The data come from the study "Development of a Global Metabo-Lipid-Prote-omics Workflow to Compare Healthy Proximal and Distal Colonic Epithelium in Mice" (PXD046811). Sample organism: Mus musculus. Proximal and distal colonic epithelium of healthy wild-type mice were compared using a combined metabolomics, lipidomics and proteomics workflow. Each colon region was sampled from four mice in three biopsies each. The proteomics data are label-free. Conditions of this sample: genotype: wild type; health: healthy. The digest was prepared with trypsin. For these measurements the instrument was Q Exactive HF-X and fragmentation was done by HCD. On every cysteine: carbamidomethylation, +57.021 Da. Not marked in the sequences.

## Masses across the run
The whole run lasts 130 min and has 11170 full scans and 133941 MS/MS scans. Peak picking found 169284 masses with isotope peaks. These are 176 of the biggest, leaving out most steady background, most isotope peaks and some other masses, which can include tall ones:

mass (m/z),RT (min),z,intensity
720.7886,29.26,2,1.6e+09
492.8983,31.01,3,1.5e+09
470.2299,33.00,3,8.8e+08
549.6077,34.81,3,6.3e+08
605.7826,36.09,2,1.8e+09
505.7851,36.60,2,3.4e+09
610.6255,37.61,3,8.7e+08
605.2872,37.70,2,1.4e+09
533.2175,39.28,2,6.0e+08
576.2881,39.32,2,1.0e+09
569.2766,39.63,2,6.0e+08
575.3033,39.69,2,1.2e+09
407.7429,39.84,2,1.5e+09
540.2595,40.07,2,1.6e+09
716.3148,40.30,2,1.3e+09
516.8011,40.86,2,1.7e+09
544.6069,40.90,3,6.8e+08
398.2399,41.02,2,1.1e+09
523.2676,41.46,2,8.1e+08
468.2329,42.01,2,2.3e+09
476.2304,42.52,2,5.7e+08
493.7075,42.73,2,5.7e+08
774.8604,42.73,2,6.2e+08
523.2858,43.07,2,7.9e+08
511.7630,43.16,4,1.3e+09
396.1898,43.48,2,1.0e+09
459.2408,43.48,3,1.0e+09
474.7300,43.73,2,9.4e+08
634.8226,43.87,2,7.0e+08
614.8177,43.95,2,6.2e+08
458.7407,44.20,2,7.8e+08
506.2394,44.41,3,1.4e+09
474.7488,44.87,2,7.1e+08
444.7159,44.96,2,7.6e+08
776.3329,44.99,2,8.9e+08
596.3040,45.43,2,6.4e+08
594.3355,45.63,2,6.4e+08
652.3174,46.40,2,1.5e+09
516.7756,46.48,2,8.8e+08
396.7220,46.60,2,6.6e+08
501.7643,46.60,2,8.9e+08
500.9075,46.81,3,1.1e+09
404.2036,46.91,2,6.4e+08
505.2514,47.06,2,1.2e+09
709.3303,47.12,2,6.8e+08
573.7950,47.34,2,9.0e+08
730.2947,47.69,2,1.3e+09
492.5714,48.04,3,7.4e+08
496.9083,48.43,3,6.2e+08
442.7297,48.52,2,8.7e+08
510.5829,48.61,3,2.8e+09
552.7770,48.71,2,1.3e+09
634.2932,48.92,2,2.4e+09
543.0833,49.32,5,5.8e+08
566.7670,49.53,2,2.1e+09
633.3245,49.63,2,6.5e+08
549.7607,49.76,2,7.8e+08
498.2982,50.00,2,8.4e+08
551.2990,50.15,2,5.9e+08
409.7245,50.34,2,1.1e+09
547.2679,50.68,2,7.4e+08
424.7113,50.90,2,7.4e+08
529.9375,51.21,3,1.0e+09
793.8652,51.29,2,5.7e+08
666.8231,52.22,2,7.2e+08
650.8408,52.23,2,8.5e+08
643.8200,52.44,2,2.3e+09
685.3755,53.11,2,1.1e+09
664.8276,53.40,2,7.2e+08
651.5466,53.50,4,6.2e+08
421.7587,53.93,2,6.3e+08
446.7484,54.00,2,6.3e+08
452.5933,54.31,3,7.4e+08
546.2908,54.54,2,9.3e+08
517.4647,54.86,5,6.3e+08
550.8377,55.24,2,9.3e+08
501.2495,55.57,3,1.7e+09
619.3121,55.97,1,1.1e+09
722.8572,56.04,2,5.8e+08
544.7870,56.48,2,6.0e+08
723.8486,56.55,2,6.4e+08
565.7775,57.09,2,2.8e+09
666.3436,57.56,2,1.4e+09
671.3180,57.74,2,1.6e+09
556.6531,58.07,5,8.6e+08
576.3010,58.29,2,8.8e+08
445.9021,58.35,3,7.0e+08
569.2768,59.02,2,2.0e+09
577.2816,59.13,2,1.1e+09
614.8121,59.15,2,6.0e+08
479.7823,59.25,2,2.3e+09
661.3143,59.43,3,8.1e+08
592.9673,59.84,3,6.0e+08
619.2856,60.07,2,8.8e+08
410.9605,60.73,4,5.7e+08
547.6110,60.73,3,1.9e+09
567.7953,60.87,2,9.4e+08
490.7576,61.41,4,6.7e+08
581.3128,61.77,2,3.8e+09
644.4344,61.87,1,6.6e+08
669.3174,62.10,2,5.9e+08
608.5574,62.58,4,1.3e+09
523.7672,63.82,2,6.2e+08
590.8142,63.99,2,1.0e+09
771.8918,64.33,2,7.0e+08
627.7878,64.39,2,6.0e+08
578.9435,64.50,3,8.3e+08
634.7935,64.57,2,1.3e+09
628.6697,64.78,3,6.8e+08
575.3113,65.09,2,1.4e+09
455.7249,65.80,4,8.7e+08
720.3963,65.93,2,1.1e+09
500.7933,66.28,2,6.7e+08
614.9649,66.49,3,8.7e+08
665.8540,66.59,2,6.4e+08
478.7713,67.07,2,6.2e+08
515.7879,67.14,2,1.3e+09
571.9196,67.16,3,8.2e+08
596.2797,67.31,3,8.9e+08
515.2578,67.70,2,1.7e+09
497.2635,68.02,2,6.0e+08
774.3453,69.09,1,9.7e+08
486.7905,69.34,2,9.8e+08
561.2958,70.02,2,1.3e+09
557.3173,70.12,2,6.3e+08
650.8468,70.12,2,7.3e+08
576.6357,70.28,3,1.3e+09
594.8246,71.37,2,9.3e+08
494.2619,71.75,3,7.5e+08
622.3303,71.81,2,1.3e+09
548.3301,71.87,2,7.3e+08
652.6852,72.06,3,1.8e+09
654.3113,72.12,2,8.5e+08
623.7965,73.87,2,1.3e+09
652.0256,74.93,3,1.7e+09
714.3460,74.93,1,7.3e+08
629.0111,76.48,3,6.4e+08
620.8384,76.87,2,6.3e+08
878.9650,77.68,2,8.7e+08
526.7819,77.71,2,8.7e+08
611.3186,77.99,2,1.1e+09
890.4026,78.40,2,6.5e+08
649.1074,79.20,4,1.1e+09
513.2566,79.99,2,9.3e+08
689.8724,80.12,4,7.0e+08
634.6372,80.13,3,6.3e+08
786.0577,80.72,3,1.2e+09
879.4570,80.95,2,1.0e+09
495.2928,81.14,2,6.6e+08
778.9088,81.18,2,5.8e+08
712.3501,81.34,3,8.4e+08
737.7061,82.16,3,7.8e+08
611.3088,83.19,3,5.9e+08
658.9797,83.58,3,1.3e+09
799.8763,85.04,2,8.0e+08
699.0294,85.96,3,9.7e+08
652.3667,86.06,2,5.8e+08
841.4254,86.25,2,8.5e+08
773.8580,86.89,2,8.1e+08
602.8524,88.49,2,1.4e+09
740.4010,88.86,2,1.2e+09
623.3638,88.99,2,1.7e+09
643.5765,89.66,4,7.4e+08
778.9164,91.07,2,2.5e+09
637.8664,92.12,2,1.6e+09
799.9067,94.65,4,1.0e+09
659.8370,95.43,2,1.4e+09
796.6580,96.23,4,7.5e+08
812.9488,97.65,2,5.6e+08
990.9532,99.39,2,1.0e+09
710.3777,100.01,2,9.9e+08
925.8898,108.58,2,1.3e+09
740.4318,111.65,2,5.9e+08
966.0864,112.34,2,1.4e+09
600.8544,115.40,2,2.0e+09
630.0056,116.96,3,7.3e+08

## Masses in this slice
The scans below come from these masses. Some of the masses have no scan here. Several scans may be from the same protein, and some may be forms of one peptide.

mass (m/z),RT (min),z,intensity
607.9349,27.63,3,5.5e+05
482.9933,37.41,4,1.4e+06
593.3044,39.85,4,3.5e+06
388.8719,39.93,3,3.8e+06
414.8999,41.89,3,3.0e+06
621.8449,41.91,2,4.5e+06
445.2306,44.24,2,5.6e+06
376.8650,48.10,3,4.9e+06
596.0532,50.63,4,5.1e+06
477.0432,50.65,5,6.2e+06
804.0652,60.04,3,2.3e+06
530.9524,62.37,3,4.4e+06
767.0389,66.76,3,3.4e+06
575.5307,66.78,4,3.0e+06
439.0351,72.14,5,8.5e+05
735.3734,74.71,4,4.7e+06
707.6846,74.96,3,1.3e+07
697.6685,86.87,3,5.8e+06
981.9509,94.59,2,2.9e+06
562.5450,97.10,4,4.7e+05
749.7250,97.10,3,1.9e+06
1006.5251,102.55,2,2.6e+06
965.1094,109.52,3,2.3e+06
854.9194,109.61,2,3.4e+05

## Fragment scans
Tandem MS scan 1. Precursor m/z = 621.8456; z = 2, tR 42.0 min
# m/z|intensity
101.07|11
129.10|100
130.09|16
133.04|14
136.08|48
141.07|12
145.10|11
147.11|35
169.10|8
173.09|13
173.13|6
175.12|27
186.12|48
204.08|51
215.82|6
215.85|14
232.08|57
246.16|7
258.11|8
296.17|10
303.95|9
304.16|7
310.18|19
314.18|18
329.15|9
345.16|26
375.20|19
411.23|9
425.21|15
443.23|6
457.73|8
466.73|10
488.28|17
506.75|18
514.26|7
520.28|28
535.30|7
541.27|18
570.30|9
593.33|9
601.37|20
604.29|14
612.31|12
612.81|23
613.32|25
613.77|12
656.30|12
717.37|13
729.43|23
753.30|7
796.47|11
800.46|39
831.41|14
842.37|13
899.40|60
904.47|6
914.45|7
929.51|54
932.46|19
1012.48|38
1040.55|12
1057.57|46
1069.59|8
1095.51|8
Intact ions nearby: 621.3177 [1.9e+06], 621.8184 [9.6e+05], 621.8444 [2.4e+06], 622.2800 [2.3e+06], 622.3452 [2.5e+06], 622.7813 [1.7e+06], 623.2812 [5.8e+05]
Top hit: GKQEAQLLAER
Estimated confidence: 0.99
Source protein: Nuclear mitotic apparatus protein 1 (Numa1, E9Q7G0)
Peak assignments: y1 +R 175.12 | y2 +E 304.16 | y3 +A 375.20 | y4 +L 488.28 | y5 +L 601.37 | y6 +Q 729.43 | y7 +A 800.46 | y8 +E 929.51 | y9 +Q 1057.57 | y10(2+) +K 593.33 | b2 +GK 186.12 | b3 +Q 314.18 | b4 +E 443.23 | b5 +A 514.26 | y9-18(2+) 520.28 | b2-17 169.10 | b3-18 296.17 | b4-18 425.21 | internal QEA 329.15 | Imm-Q 101.07
Likely co-fragmented peptide: CALGWDHQEK (2+, m/z 622.28): y1 147.11 | b2 232.08 | b3 345.16 | y4 541.27 | y5 656.30 | y7 899.40 | y8 1012.48

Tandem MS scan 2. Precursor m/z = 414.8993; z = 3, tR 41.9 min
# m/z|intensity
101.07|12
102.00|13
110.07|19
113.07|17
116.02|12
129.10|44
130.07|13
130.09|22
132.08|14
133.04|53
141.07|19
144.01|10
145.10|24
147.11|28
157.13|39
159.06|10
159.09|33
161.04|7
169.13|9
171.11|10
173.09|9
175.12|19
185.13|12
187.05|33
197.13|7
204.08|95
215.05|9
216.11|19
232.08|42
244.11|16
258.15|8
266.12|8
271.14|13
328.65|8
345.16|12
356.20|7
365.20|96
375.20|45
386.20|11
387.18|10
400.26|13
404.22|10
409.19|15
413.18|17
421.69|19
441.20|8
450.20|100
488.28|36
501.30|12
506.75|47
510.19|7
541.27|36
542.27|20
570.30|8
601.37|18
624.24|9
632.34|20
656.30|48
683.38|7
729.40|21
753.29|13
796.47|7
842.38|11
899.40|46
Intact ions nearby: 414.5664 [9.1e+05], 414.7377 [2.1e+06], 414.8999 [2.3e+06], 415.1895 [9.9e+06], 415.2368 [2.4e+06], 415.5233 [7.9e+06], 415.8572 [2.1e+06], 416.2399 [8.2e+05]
Same neutral mass as scan 1, in a different charge state and at about the same time. Shared peaks include scan 1's y1, y3, y4 and y5.
Top hit: GKQEAQLLAER
Estimated confidence: 0.90
Source protein: Nuclear mitotic apparatus protein 1 (Numa1, E9Q7G0)
Peak assignments: y1 +R 175.12 | y3 +AE 375.20 | y4 +L 488.28 | y5 +L 601.37 | Imm-Q 101.07
Likely co-fragmented peptide: CALGWDHQEK (3+, m/z 415.19): y1 147.11 | b2 232.08 | b3 345.16 | y3 404.22 | y4 541.27 | y5 656.30 | y6 842.38 | y7 899.40

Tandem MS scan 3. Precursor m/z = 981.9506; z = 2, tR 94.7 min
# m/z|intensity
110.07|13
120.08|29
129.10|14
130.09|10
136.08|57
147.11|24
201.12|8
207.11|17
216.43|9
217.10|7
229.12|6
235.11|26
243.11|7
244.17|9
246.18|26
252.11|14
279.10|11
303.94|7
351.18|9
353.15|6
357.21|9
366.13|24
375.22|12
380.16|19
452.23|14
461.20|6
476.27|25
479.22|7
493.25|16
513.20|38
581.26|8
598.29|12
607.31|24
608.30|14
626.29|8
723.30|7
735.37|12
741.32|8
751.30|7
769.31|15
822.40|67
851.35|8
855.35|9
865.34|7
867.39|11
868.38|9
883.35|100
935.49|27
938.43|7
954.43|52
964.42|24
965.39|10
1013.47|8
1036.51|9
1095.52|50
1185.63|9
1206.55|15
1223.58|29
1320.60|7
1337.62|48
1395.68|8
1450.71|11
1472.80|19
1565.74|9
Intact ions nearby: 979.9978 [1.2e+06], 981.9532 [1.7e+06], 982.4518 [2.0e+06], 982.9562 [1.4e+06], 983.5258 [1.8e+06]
Top hit: FSYDLNQCISQMTEVK
Estimated confidence: 0.99
Source protein: Golgi membrane protein 1 (Golm1, Q91XA2)
Peak assignments: y1 +K 147.11 | y2 +V 246.18 | y3 +E 375.22 | y4 +T 476.27 | y5 +M 607.31 | y6 +Q 735.37 | y7 +S 822.40 | y8 +I 935.49 | y9 +C 1095.52 | y10 +Q 1223.58 | y11 +N 1337.62 | y12 +L 1450.71 | y13 +D 1565.74 | b2 +FS 235.11 | b4 +YD 513.20 | b5 +L 626.29 | b7 +NQ 868.38 | y1-18 129.10 | y1-17 130.09 | y3-18 357.21 | y10-17 1206.55 | y11-17 1320.60 | b2-18 217.10 | b3-18 380.16 | b6-17 723.30 | b7-17 851.35 | a2 207.11 | a5 598.29 | internal IS 201.12 | internal DL 229.12 | internal NQ 243.11 | internal YD 279.10 | internal SYD 366.13 | internal SYDL 479.22 | Imm-F 120.08 | Imm-Y 136.08

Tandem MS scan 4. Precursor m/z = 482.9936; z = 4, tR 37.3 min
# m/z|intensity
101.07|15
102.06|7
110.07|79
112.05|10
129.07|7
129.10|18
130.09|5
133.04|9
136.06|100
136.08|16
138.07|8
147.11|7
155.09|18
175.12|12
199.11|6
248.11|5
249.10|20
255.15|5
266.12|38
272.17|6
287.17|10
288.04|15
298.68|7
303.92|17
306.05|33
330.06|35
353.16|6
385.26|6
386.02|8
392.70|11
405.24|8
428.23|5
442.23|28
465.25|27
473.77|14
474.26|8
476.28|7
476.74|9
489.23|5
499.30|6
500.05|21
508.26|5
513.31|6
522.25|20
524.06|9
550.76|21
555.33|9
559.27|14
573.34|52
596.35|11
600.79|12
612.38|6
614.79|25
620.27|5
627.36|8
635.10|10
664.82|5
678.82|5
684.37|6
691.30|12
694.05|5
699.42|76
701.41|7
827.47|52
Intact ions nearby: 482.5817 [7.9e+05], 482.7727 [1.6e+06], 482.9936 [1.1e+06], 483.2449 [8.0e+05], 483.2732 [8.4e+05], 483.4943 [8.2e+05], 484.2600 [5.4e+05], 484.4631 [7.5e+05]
Top hit: RRPDCVVCGQQPTVTR
Estimated confidence: 0.99
Source protein: Adenylyltransferase and sulfurtransferase MOCS3 (Mocs3, A2BDX3)
Peak assignments: y1 +R 175.12 | y4 +TVT 476.28 | y5 +P 573.34 | y5(2+) 287.17 | b6(2+) 392.70 | b7(2+) +V 442.23 | b8(2+) +C 522.25 | b9(2+) +G 550.76 | b10(2+) +Q 614.79 | b11(2+) +Q 678.82 | y5-18 555.33 | y6-17 684.37 | Imm-Q 101.07 | Imm-C(cam) 133.04
Likely co-fragmented peptide: HQSVQLPR (2+, m/z 482.77): b2 266.12 | y2 272.17 | b3 353.16 | y3 385.26 | y4 513.31 | y5 612.38 | y6 699.42 | y7 827.47

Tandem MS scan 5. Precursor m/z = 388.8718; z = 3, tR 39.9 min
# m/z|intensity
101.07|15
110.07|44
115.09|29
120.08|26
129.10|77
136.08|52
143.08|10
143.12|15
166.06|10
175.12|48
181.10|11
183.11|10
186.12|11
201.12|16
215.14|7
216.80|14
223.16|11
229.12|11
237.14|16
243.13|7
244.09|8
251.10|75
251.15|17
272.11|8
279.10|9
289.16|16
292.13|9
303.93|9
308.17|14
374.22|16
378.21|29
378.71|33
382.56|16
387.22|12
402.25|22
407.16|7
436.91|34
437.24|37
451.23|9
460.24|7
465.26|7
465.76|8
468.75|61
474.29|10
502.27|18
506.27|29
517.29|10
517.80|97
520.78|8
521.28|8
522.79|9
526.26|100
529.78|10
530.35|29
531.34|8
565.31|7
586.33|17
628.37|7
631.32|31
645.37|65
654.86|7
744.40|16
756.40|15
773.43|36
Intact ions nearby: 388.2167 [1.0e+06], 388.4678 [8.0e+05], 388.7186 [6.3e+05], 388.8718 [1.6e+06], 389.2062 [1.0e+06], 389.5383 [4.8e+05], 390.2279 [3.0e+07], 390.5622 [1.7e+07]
Top hit: IDYQDKLNR
Estimated confidence: 0.99
Source protein: Lysosomal alpha-mannosidase (Man2b1, O09159)
Peak assignments: y1 +R 175.12 | y2 +N 289.16 | y3 +L 402.25 | y5 +DK 645.37 | y6 +Q 773.43 | y6(2+) 387.22 | y7(2+) +Y 468.75 | y8(2+) +D 526.26 | b2 +ID 229.12 | y6-17 756.40 | y6-18(2+) 378.21 | y6-17(2+) 378.71 | y7-17(2+) 460.24 | a2 201.12 | internal DYQ 407.16 | Imm-Q 101.07 | Imm-Y 136.08
Likely co-fragmented peptide: AAVHLEGKIEQAQR (4+, m/z 388.22): b2 143.08 | y3 374.22 | y4 502.27 | y5 631.32 | y6 744.40

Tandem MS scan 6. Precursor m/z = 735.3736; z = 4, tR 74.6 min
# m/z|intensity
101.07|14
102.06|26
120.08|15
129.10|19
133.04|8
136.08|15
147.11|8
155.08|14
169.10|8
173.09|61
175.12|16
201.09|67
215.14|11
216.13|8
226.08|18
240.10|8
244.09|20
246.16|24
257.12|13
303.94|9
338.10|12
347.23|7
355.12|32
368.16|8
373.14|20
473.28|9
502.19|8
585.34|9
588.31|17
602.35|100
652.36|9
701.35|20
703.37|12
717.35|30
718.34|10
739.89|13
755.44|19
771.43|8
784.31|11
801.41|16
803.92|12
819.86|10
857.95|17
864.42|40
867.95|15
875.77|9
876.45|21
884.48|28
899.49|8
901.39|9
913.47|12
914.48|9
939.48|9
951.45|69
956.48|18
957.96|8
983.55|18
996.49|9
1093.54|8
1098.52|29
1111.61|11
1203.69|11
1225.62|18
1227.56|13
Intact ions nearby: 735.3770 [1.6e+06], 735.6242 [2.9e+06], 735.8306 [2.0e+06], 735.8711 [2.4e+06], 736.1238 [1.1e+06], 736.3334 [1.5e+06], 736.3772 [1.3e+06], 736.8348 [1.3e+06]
Top hit: AEISKLEQQCQQQQQQVEGLTHSLK
Estimated confidence: 0.99
Source protein: Nuclear mitotic apparatus protein 1 (Numa1, E9Q7G0)
Peak assignments: y1 +K 147.11 | y3 +SL 347.23 | y5 +TH 585.34 | y7 +GL 755.44 | y8 +E 884.48 | y9 +V 983.55 | y10 +Q 1111.61 | y15(2+) 876.45 | y16(2+) +C 956.48 | y22(3+) 875.77 | y23(3+) +I 913.47 | b2 +AE 201.09 | b7 771.43 | b8 +Q 899.49 | y1-18 129.10 | y13-17(2+) 739.89 | y14-17(2+) 803.92 | y15-17(2+) 867.95 | a2 173.09 | Imm-Q 101.07 | Imm-E 102.06 | Imm-C(cam) 133.04
Likely co-fragmented peptide: ENEFSFEDNAIR (2+, m/z 735.83): y1 175.12 | b2 244.09 | b3 373.14 | y4 473.28 | y5 588.31 | y6 717.35 | y7 864.42 | y8 951.45 | y9 1098.52 | y10 1227.56

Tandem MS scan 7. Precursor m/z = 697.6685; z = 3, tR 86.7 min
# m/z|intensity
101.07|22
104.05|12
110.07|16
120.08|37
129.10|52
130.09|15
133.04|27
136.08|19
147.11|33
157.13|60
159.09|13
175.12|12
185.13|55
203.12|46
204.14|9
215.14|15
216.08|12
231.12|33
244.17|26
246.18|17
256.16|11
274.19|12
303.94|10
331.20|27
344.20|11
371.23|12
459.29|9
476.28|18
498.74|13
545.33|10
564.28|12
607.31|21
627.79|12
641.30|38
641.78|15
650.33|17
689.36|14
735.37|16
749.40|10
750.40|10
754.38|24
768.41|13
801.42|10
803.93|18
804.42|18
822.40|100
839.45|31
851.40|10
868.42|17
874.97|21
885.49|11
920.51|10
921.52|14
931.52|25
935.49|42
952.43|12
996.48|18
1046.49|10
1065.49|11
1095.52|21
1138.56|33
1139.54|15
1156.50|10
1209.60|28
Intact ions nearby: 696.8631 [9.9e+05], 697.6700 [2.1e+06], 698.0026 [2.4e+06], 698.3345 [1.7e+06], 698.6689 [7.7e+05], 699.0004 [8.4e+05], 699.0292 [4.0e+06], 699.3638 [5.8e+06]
Compared with scan 3, this peptide measures about 128.10 Da heavier. Recurring here: that scan's y1, y2, y4, y5, y6, y7, y8 and y9. Shifted by that mass: that scan's b4 to 641.30 (b5 here), b5 to 754.38 (b6 here), b7 to 996.48 (b8 here).
Top hit: KFSYDLNQCISQMTEVK
Estimated confidence: 0.99
Source protein: Golgi membrane protein 1 (Golm1, Q91XA2)
Peak assignments: y1 +K 147.11 | y2 +V 246.18 | y4 +TE 476.28 | y5 +M 607.31 | y6 +Q 735.37 | y7 +S 822.40 | y8 +I 935.49 | y9 +C 1095.52 | b5 641.30 | b6 +L 754.38 | b7 +N 868.42 | b8 +Q 996.48 | b8(2+) 498.74 | b9 +C 1156.50 | y1-18 129.10 | y1-17 130.09 | b7-17 851.40 | Imm-Q 101.07 | Imm-M 104.05 | Imm-F 120.08 | Imm-C(cam) 133.04 | Imm-Y 136.08

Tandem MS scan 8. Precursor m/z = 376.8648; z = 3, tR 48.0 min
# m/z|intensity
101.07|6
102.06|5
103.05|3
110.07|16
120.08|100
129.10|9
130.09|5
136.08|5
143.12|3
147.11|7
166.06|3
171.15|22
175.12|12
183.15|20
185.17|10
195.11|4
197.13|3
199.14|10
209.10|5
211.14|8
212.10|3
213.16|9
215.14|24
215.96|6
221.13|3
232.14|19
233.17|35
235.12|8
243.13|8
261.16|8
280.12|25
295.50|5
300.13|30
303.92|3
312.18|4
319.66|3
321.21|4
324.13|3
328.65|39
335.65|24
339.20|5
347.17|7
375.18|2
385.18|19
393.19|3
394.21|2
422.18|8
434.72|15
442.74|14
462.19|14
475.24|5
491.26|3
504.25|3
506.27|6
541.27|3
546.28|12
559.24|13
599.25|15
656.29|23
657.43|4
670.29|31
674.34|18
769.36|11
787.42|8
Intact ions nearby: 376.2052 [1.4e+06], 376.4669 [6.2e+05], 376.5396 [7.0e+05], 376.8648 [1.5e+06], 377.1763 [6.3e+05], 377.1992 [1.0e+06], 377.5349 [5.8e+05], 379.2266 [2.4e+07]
Top hit: FLVVAHDDGR
Estimated confidence: 0.99
Source protein: Fascin (Fscn1, Q61553)
Peak assignments: y1 +R 175.12 | y2 +G 232.14 | y3 +D 347.17 | y4 +D 462.19 | y5 +H 599.25 | y5(2+) 300.13 | y6 +A 670.29 | y6(2+) 335.65 | y7 +V 769.36 | y7(2+) 385.18 | y8(2+) +V 434.72 | y9(2+) +L 491.26 | b2 +FL 261.16 | a2 233.17 | internal VV-28 171.15 | internal LV-28 185.17 | internal VV 199.14 | internal AH 209.10 | internal LV 213.16 | internal AHD 324.13 | Imm-H 110.07 | Imm-F 120.08

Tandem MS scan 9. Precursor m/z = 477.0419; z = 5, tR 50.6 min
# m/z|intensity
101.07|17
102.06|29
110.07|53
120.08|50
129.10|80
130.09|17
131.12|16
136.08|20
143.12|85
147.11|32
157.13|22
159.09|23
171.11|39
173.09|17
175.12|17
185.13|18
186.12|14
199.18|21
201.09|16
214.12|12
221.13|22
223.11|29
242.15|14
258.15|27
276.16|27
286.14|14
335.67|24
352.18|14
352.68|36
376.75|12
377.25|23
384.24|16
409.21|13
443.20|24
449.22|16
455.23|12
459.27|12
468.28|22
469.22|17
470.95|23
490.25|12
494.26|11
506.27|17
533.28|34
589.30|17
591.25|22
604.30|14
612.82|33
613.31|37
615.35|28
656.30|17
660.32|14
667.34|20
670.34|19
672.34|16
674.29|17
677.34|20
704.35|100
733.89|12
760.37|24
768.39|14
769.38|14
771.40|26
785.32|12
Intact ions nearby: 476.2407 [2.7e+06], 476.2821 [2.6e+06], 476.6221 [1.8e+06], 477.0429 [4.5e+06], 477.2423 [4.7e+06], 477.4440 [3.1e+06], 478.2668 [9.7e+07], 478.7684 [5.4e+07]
Top hit: IQSSHSFQLENVNKLHQDEK
Estimated confidence: 0.90
Source protein: Golgi membrane protein 1 (Golm1, Q91XA2)
Peak assignments: y1 +K 147.11 | y2 +E 276.16 | y5 +HQD 656.30 | y6 +L 769.38 | y8(2+) +NK 506.27 | y10(2+) +NV 612.82 | y11(2+) +E 677.34 | y12(2+) +L 733.89 | b2 +IQ 242.15 | y1-18 129.10 | y1-17 130.09 | y2-18 258.15 | y10-17(2+) 604.30 | b8-18(2+) 449.22 | Imm-Q 101.07 | Imm-E 102.06 | Imm-H 110.07 | Imm-F 120.08
Likely co-fragmented peptide: RGNDVAFHFNPR (3+, m/z 477.24): y1 175.12 | b4 443.20 | y4 533.28 | y5 670.34 | b7 760.37

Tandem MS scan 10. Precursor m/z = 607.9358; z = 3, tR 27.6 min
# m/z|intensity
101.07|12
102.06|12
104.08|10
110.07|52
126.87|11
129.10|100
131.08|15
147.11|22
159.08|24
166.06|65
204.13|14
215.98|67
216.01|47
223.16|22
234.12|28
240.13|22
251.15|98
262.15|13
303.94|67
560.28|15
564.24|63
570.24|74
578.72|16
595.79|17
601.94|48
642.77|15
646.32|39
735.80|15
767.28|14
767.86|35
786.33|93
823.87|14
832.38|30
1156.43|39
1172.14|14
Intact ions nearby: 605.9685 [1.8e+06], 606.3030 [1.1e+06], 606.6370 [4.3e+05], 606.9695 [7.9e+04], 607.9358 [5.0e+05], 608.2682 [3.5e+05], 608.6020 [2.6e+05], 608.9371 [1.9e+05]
Top hit: no reliable match

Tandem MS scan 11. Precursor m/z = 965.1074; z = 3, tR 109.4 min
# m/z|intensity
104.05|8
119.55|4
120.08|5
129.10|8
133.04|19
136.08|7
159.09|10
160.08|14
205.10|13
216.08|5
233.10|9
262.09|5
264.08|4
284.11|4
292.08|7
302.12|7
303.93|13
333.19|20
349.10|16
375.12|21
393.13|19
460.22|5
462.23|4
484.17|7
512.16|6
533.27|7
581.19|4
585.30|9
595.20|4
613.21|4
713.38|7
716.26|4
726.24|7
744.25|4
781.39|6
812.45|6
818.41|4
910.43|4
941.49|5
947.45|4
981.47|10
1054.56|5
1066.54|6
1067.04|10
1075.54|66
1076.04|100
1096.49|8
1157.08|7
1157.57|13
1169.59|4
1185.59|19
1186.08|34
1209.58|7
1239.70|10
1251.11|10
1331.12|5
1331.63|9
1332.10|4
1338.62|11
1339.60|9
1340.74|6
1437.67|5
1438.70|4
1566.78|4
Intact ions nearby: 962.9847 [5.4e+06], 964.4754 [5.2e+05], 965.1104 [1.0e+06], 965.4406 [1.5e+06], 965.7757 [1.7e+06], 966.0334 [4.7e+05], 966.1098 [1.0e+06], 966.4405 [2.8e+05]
Top hit: MTCMGYPGTTLDKVELDAETFAEWK
Estimated confidence: 0.99
Source protein: Alpha-N-acetylgalactosaminidase (Naga, Q9QWR8)
Peak assignments: y2 +WK 333.19 | y3 +E 462.23 | y4 +A 533.27 | y6 +TF 781.39 | y7 +E 910.43 | y8 +A 981.47 | y9 +D 1096.49 | y10 +L 1209.58 | y11 +E 1338.62 | y12 +V 1437.67 | y19(2+) 1075.54 | y20(2+) +Y 1157.08 | y21(2+) +G 1185.59 | y22(2+) +M 1251.11 | y23(2+) +C 1331.12 | b2 +MT 233.10 | b3 +C 393.13 | b5 +MG 581.19 | b6 +Y 744.25 | y1-18 129.10 | y19-18(2+) 1066.54 | y19-17(2+) 1067.04 | b3-18 375.12 | b6-18 726.24 | a2 205.10 | a6 716.26 | internal TC 262.09 | internal CM-28 264.08 | internal CM 292.08 | internal CMG 349.10 | internal CMGY 512.16 | Imm-M 104.05 | Imm-F 120.08 | Imm-C(cam) 133.04 | Imm-Y 136.08 | Imm-W 159.09 | y19(2+) iso1 1076.04 | y23(2+) iso1 1331.63

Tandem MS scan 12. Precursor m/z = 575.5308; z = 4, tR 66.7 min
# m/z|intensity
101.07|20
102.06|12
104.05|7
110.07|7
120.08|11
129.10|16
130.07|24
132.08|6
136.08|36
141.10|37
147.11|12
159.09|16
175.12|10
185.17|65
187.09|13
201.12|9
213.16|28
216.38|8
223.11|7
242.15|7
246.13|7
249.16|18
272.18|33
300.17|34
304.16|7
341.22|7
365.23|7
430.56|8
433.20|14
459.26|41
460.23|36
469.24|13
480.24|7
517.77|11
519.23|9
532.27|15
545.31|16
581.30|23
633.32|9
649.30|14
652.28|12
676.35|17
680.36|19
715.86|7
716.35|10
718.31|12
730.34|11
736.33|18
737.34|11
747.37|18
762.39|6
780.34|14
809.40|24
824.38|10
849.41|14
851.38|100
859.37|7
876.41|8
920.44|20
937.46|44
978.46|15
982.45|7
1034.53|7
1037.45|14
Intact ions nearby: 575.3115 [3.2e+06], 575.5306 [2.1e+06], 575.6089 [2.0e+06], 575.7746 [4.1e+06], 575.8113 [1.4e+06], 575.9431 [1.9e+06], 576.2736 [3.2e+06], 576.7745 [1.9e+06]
Top hit: DIKHDPSLQPWSASYDPGSAK
Estimated confidence: 0.90
Source protein: Carbonic anhydrase 3 (Ca3, P16015)
Peak assignments: y1 +K 147.11 | y5 459.26 | y7 +YD 737.34 | y8 +S 824.38 | y10 +SA 982.45 | b9 1034.53 | b9(2+) 517.77 | y1-18 129.10 | a2 201.12 | Imm-Q 101.07 | Imm-H 110.07 | Imm-Y 136.08 | Imm-W 159.09
Likely co-fragmented peptide: LVQEVTDFAK (2+, m/z 575.31): b2 213.16 | b3 341.22 | y4 480.24 | y5 581.30 | y6 680.36 | y7 809.40 | y8 937.46

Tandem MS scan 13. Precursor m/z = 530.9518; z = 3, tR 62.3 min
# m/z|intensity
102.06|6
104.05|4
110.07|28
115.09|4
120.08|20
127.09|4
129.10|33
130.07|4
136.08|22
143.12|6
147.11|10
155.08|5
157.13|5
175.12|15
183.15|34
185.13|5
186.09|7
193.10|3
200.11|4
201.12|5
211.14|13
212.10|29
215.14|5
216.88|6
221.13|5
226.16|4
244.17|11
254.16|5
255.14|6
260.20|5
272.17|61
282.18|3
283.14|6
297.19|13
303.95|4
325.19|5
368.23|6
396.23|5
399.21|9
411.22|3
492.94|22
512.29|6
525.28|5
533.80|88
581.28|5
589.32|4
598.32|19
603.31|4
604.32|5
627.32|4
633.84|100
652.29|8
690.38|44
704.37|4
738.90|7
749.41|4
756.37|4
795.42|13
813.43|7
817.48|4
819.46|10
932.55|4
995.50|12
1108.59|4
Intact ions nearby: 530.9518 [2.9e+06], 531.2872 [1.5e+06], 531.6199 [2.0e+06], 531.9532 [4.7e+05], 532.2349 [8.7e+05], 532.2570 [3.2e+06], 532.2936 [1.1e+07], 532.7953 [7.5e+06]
Top hit: GGPLAEPRPLMAEPR
Estimated confidence: 0.99
Source protein: Cleavage stimulation factor subunit 2 (Cstf2, Q8BIQ5)
Peak assignments: y1 +R 175.12 | y2 +P 272.17 | y7 813.43 | y9(2+) +PR 533.80 | y10(2+) +E 598.32 | y11(2+) +A 633.84 | y12(2+) +L 690.38 | y13(2+) +P 738.90 | y13(3+) 492.94 | b3 +GGP 212.10 | b4 +L 325.19 | b5 +A 396.23 | y2-18 254.16 | y2-17 255.14 | y7-18 795.42 | b7-18 604.32 | a4 297.19 | a5 368.23 | parent-17(3+) 525.28 | internal GP-28 127.09 | internal GP 155.08 | internal LA-28 157.13 | internal PL-28 183.15 | internal LA 185.13 | internal PL 211.14 | internal PLA 282.18 | internal PLAE 411.22 | Imm-E 102.06 | Imm-M 104.05

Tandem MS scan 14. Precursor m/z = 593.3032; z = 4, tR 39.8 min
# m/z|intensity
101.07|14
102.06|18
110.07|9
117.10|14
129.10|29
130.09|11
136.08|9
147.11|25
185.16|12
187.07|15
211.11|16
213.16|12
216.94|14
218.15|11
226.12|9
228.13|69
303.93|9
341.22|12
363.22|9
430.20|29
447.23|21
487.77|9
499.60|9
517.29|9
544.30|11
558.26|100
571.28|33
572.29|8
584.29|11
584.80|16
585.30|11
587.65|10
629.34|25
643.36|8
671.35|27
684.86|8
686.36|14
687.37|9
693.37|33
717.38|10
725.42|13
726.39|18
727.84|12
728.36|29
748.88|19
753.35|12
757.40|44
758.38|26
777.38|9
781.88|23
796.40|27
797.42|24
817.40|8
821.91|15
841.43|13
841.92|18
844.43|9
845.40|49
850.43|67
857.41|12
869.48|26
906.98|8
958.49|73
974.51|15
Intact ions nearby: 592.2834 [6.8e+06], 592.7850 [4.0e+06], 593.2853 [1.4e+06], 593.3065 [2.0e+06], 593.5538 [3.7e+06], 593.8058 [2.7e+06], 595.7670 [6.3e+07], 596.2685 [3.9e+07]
Top hit: RASDQLGEQQGRPFSSTHAAVK
Estimated confidence: 0.90
Source protein: Nuclear mitotic apparatus protein 1 (Numa1, E9Q7G0)
Peak assignments: y1 +K 147.11 | y12(2+) 629.34 | y13(2+) +Q 693.37 | y14(2+) +Q 757.40 | y15(2+) +E 821.91 | y16(2+) +G 850.43 | y17(2+) +L 906.98 | b4 430.20 | b5 +Q 558.26 | b6 +L 671.35 | b7 +G 728.36 | b8 +E 857.41 | y1-18 129.10 | y1-17 130.09 | y13-17(2+) 684.86 | y14-17(2+) 748.88 | y16-18(2+) 841.43 | y16-17(2+) 841.92 | b14-17(2+) 777.38 | Imm-Q 101.07 | Imm-E 102.06 | Imm-H 110.07

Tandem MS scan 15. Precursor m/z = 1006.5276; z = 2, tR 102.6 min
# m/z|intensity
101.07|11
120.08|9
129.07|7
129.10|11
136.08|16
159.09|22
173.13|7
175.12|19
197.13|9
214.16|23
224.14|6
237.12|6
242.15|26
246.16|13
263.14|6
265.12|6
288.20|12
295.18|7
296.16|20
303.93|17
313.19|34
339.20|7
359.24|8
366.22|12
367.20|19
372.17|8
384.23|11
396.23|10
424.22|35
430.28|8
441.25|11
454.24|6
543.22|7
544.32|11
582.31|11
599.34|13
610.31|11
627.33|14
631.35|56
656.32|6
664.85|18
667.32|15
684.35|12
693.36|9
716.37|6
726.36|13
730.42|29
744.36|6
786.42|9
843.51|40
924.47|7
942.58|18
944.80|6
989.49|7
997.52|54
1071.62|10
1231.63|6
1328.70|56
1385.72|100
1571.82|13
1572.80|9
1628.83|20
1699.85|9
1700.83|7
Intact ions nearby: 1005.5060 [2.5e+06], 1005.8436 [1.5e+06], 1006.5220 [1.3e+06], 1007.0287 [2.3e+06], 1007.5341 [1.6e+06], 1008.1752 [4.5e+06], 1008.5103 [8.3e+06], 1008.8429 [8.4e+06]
Top hit: QLAAGWGPCEVLVSNALAR
Estimated confidence: 0.99
Source protein: Lysosomal alpha-mannosidase (Man2b1, O09159)
Peak assignments: y1 +R 175.12 | y2 +A 246.16 | y3 +L 359.24 | y4 +A 430.28 | y5 +N 544.32 | y6 +S 631.35 | y7 +V 730.42 | y8 +L 843.51 | y9 +V 942.58 | y10 +E 1071.62 | y11 +C 1231.63 | y12 +P 1328.70 | y12(2+) 664.85 | y13 +G 1385.72 | y13(2+) 693.36 | y14 +W 1571.82 | y15 +G 1628.83 | y16 +A 1699.85 | b2 +QL 242.15 | b3 +A 313.19 | b4 +A 384.23 | b5 +G 441.25 | b6 +W 627.33 | b7 +G 684.35 | b2-18 224.14 | b3-18 295.18 | b3-17 296.16 | b4-18 366.22 | b4-17 367.20 | b5-17 424.22 | b6-17 610.31 | b7-17 667.32 | a1 101.07 | a2 214.16 | parent-18(2+) 997.52 | internal AG 129.07 | internal AGWG 372.17 | Imm-W 159.09

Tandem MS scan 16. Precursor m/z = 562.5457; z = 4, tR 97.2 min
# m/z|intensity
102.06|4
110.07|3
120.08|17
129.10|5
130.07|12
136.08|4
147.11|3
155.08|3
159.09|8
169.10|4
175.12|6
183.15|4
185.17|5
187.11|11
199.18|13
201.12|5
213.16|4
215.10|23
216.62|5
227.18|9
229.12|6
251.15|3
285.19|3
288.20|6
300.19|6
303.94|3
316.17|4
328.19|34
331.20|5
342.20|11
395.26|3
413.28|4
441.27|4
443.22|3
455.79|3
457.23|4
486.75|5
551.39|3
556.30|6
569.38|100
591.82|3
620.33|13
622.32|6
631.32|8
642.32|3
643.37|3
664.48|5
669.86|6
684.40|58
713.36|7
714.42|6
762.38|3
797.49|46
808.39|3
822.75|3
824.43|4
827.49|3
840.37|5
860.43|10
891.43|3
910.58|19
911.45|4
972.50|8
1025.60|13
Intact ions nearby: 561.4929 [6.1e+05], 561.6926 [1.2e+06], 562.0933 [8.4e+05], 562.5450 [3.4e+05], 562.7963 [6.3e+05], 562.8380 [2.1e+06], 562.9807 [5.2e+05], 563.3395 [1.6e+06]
Top hit: HLELEWTVGPIPVRDDWGK
Estimated confidence: 0.90
Source protein: Lysosomal alpha-mannosidase (Man2b1, O09159)
Peak assignments: y1 +K 147.11 | y8 972.50 | y8(2+) 486.75 | y10(2+) +PI 591.82 | y11(2+) +G 620.33 | y12(2+) +V 669.86 | b2 +HL 251.15 | b5 +ELE 622.32 | b6 +W 808.39 | y1-18 129.10 | y2-17 187.11 | b7-18 891.43 | Imm-E 102.06 | Imm-H 110.07 | Imm-W 159.09
Likely co-fragmented peptide: VDILDPALLR (2+, m/z 562.84): y1 175.12 | b2 215.10 | y2 288.20 | b3 328.19 | b5 556.30 | y5 569.38 | y6 684.40 | y7 797.49 | y8 910.58 | y9 1025.60

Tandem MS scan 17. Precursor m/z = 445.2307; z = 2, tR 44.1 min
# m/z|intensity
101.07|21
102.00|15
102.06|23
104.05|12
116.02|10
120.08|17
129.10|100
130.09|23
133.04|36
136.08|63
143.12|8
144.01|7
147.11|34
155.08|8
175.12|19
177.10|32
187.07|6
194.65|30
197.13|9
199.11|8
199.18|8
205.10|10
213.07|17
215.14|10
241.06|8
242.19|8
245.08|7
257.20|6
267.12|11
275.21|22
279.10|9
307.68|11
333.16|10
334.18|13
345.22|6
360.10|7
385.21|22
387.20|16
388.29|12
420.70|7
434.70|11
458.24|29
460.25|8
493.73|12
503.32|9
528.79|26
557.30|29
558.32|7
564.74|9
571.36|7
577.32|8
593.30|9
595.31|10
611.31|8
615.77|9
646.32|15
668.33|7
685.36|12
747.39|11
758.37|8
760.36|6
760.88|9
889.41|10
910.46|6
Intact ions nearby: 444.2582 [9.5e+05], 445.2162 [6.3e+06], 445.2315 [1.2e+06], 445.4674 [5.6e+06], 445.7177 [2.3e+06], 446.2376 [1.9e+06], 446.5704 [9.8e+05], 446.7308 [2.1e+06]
Top hit: GFQVAPDR
Estimated confidence: 0.99
Source protein: Cytoplasmic aconitate hydratase (Aco1, P28271)
Peak assignments: y1 +R 175.12 | y3 +PD 387.20 | y4 +A 458.24 | y5 +V 557.30 | y6 +Q 685.36 | b2 +GF 205.10 | b3 +Q 333.16 | y6-17 668.33 | y6-18(2+) 334.18 | a2 177.10 | Imm-Q 101.07 | Imm-F 120.08
Likely co-fragmented peptide: CPEDRPIYDEDLKK (4+, m/z 445.22): y1 147.11 | y2 275.21 | y3 388.29 | y4 503.32 | y6 747.39 | y7 910.46

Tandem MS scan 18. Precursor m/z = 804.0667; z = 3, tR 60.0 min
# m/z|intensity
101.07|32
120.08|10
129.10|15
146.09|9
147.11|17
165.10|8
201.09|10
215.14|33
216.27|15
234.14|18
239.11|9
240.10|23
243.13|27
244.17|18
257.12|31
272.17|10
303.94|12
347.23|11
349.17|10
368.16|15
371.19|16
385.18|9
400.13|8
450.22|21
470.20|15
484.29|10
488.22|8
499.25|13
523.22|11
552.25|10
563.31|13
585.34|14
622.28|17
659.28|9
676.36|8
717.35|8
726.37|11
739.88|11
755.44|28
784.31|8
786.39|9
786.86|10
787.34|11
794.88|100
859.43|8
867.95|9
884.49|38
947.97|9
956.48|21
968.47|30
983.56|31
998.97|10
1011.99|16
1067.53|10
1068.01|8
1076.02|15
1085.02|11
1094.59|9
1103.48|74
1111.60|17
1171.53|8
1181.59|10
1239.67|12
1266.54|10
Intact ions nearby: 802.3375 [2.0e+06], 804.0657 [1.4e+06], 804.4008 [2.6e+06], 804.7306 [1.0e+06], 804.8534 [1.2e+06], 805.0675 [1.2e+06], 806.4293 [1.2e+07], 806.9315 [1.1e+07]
Relative to scan 6, this peptide measures about 528.29 Da lighter. The peaks in common include scan 6's y1, y3, y5, y7, y8, y9, y10 and y16(2+). Shifted by that mass: scan 6's b8 to 371.19 (b3 here).
Top hit: LEQQCQQQQQQVEGLTHSLK
Estimated confidence: 0.99
Source protein: Nuclear mitotic apparatus protein 1 (Numa1, E9Q7G0)
Peak assignments: y1 +K 147.11 | y3 +SL 347.23 | y4 +H 484.29 | y5 +T 585.34 | y7 +GL 755.44 | y8 +E 884.49 | y9 +V 983.56 | y10 +Q 1111.60 | y11 +Q 1239.67 | y16(2+) 956.48 | b2 +LE 243.13 | b3 +Q 371.19 | b4 +Q 499.25 | b5 +C 659.28 | b6 +Q 787.34 | b9 +QQQ 1171.53 | y1-18 129.10 | y10-17 1094.59 | y13-17(2+) 739.88 | y15-17(2+) 867.95 | y16-17(2+) 947.97 | y17-17(2+) 1011.99 | a2 215.14 | internal QQQ 385.18 | Imm-Q 101.07

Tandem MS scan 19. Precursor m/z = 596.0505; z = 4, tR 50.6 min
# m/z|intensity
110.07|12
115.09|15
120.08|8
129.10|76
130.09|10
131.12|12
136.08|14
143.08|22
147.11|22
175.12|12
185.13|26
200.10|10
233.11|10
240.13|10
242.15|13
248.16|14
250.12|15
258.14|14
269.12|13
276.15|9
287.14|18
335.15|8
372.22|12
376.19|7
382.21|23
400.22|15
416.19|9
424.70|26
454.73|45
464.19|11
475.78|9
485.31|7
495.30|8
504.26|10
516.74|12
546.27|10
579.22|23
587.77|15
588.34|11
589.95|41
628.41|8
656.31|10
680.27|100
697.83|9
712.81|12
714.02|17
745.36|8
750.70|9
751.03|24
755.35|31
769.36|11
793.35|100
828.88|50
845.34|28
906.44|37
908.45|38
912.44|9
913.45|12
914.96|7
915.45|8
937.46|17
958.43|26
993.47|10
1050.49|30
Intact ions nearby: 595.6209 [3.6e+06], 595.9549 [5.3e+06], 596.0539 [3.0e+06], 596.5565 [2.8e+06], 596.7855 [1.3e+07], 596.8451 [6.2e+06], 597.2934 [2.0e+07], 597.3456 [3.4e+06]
Same neutral mass as scan 9, in a different charge state and at about the same time. Shared peaks include scan 9's b2, y1 and y2.
Top hit: IQSSHSFQLENVNKLHQDEK
Estimated confidence: 0.90
Source protein: Golgi membrane protein 1 (Golm1, Q91XA2)
Peak assignments: y1 +K 147.11 | y2 +E 276.15 | y15(2+) 914.96 | y18(3+) +SSH 714.02 | b2 +IQ 242.15 | y1-18 129.10 | y1-17 130.09 | y2-18 258.14 | y6-18(2+) 376.19 | b7-18 769.36 | Imm-H 110.07 | Imm-F 120.08
Likely co-fragmented peptide: AAGSLLTDECR (2+, m/z 596.79): b2 143.08 | y1 175.12 | b3 200.10 | b4 287.14 | y2 335.15 | b5 400.22 | y3 464.19 | y4 579.22 | y5 680.27 | y6 793.35 | y7 906.44 | y8 993.47 | y9 1050.49

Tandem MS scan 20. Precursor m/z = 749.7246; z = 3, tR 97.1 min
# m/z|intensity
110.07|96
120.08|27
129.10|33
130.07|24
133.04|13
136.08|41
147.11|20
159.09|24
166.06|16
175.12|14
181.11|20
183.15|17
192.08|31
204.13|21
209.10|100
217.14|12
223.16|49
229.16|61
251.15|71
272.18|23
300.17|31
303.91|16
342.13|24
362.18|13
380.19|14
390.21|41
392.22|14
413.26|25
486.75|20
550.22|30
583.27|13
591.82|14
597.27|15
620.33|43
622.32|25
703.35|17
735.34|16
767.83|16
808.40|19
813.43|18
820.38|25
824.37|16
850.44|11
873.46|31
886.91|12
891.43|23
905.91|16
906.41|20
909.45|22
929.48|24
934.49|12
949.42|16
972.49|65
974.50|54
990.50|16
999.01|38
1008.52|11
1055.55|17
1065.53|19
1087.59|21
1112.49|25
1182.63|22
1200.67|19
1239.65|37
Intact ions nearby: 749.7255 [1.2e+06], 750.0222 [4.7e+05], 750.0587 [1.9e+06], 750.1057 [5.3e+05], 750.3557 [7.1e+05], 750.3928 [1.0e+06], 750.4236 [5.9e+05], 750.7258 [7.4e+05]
The same neutral mass as scan 16, in a different charge state and at about the same time. The peaks in common include that scan's b2, b5, b6, y1, y8, y8(2+), y10(2+) and y11(2+).
Top hit: HLELEWTVGPIPVRDDWGK
Estimated confidence: 0.99
Source protein: Lysosomal alpha-mannosidase (Man2b1, O09159)
Peak assignments: y1 +K 147.11 | y2 +G 204.13 | y3 +W 390.21 | y8 972.49 | y8(2+) 486.75 | y10 +PI 1182.63 | y10(2+) 591.82 | y11 +G 1239.65 | y11(2+) 620.33 | y14(2+) +WTV 813.43 | y16(2+) +LE 934.49 | y17(2+) +E 999.01 | y18(2+) +L 1055.55 | b2 +HL 251.15 | b3 +E 380.19 | b5 +LE 622.32 | b6 +W 808.40 | b7 +T 909.45 | b8 +V 1008.52 | b9 +G 1065.53 | b16(2+) 929.48 | y1-18 129.10 | b3-18 362.18 | b7-18 891.43 | b8-18 990.50 | a2 223.16 | Imm-H 110.07 | Imm-W 159.09
Likely co-fragmented peptide: WLLLTGISAQQNR (2+, m/z 750.42): y1 175.12 | b2 300.17 | b3 413.26 | y6 703.35 | y8 873.46 | y9 974.50 | y10 1087.59 | y11 1200.67

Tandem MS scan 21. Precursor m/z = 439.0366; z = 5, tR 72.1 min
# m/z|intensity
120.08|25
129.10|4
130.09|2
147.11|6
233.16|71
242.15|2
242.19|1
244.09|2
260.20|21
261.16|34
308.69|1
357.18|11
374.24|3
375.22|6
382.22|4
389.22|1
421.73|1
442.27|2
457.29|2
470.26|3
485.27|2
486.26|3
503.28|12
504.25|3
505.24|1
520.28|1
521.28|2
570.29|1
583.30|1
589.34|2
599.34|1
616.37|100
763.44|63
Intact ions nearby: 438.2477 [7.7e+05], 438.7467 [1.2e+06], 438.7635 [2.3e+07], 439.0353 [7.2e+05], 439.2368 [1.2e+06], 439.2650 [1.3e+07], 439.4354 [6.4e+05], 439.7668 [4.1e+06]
Top hit: MKNPFAHLAEPLDAAQPGKR
Estimated confidence: 0.60
Also possible: another sequence or form (prob. 0.40)
Source protein: Cytoplasmic aconitate hydratase (Aco1, P28271), if the peptide is right
Peak assignments: y4 457.29 | y8(2+) 421.73 | b10(2+) 570.29 | Imm-F 120.08

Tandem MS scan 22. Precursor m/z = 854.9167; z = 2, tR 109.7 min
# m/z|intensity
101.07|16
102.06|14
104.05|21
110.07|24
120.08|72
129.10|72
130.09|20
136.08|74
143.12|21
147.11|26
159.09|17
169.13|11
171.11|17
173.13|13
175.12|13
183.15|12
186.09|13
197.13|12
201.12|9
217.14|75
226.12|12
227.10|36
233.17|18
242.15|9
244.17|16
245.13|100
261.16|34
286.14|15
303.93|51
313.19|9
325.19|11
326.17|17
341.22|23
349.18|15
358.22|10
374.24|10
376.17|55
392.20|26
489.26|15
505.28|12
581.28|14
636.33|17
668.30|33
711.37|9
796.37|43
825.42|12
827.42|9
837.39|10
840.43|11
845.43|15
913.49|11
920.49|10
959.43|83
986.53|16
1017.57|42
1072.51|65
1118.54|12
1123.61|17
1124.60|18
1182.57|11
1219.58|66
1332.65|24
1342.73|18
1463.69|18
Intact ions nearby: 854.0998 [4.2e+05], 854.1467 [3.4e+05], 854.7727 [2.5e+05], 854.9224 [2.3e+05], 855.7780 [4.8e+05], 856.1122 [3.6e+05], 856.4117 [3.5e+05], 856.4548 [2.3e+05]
Top hit: MIMLFLYQSTMSSR picked at isotope +1
Estimated confidence: 0.99
Source protein: Nuclear mitotic apparatus protein 1 (Numa1, E9Q7G0)
Peak assignments: y1 +R 175.12 | y3 +SS 349.18 | y5 +TM 581.28 | y6 +S 668.30 | y7 +Q 796.37 | y8 +Y 959.43 | y9 +L 1072.51 | y10 +F 1219.58 | y11 +L 1332.65 | y12 +M 1463.69 | b2 +MI 245.13 | b3 +M 376.17 | b4 +L 489.26 | b5 +F 636.33 | a2 217.14 | internal LF-28 233.17 | internal LF 261.16 | internal IML 358.22 | internal LFL 374.24 | internal MLF 392.20 | internal IMLF 505.28 | Imm-Q 101.07 | Imm-M 104.05 | Imm-F 120.08 | Imm-Y 136.08

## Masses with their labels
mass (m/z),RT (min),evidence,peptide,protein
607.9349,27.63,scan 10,unknown,-
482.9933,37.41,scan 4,RRPDCVVCGQQPTVTR,Mocs3
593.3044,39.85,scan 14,RASDQLGEQQGRPFSSTHAAVK,Numa1
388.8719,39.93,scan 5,IDYQDKLNR,Man2b1
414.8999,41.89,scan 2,GKQEAQLLAER,Numa1
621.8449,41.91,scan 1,GKQEAQLLAER,Numa1
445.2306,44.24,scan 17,GFQVAPDR,Aco1
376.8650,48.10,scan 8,FLVVAHDDGR,Fscn1
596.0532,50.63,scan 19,IQSSHSFQLENVNKLHQDEK,Golm1
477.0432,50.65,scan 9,IQSSHSFQLENVNKLHQDEK,Golm1
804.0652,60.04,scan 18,LEQQCQQQQQQVEGLTHSLK,Numa1
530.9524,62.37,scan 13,GGPLAEPRPLMAEPR,Cstf2
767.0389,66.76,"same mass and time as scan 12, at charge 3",DIKHDPSLQPWSASYDPGSAK,Ca3
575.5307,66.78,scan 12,DIKHDPSLQPWSASYDPGSAK,Ca3
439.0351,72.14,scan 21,MKNPFAHLAEPLDAAQPGKR (uncertain),"Aco1, if the peptide is right"
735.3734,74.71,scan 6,AEISKLEQQCQQQQQQVEGLTHSLK,Numa1
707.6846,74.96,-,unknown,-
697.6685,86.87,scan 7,KFSYDLNQCISQMTEVK,Golm1
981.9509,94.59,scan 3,FSYDLNQCISQMTEVK,Golm1
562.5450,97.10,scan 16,HLELEWTVGPIPVRDDWGK,Man2b1
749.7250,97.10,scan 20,HLELEWTVGPIPVRDDWGK,Man2b1
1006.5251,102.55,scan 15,QLAAGWGPCEVLVSNALAR,Man2b1
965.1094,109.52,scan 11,MTCMGYPGTTLDKVELDAETFAEWK,Naga
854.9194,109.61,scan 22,MIMLFLYQSTMSSR picked at isotope +1,Numa1

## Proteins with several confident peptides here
- Scans 1, 2, 6, 14, 18 and 22: 5 peptides of Nuclear mitotic apparatus protein 1 (Numa1, E9Q7G0). These scans cover residues 98-111, 442-452, 934-955 and 1123-1147 of its 2094 residues.
- Scans 3, 7, 9 and 19: 3 peptides of Golgi membrane protein 1 (Golm1, Q91XA2). These scans cover residues 84-103 and 151-167 of its 393 residues.
- Scans 5, 15, 16 and 20: 3 peptides of Lysosomal alpha-mannosidase (Man2b1, O09159). These scans cover residues 221-229, 464-482 and 710-728 of its 1013 residues.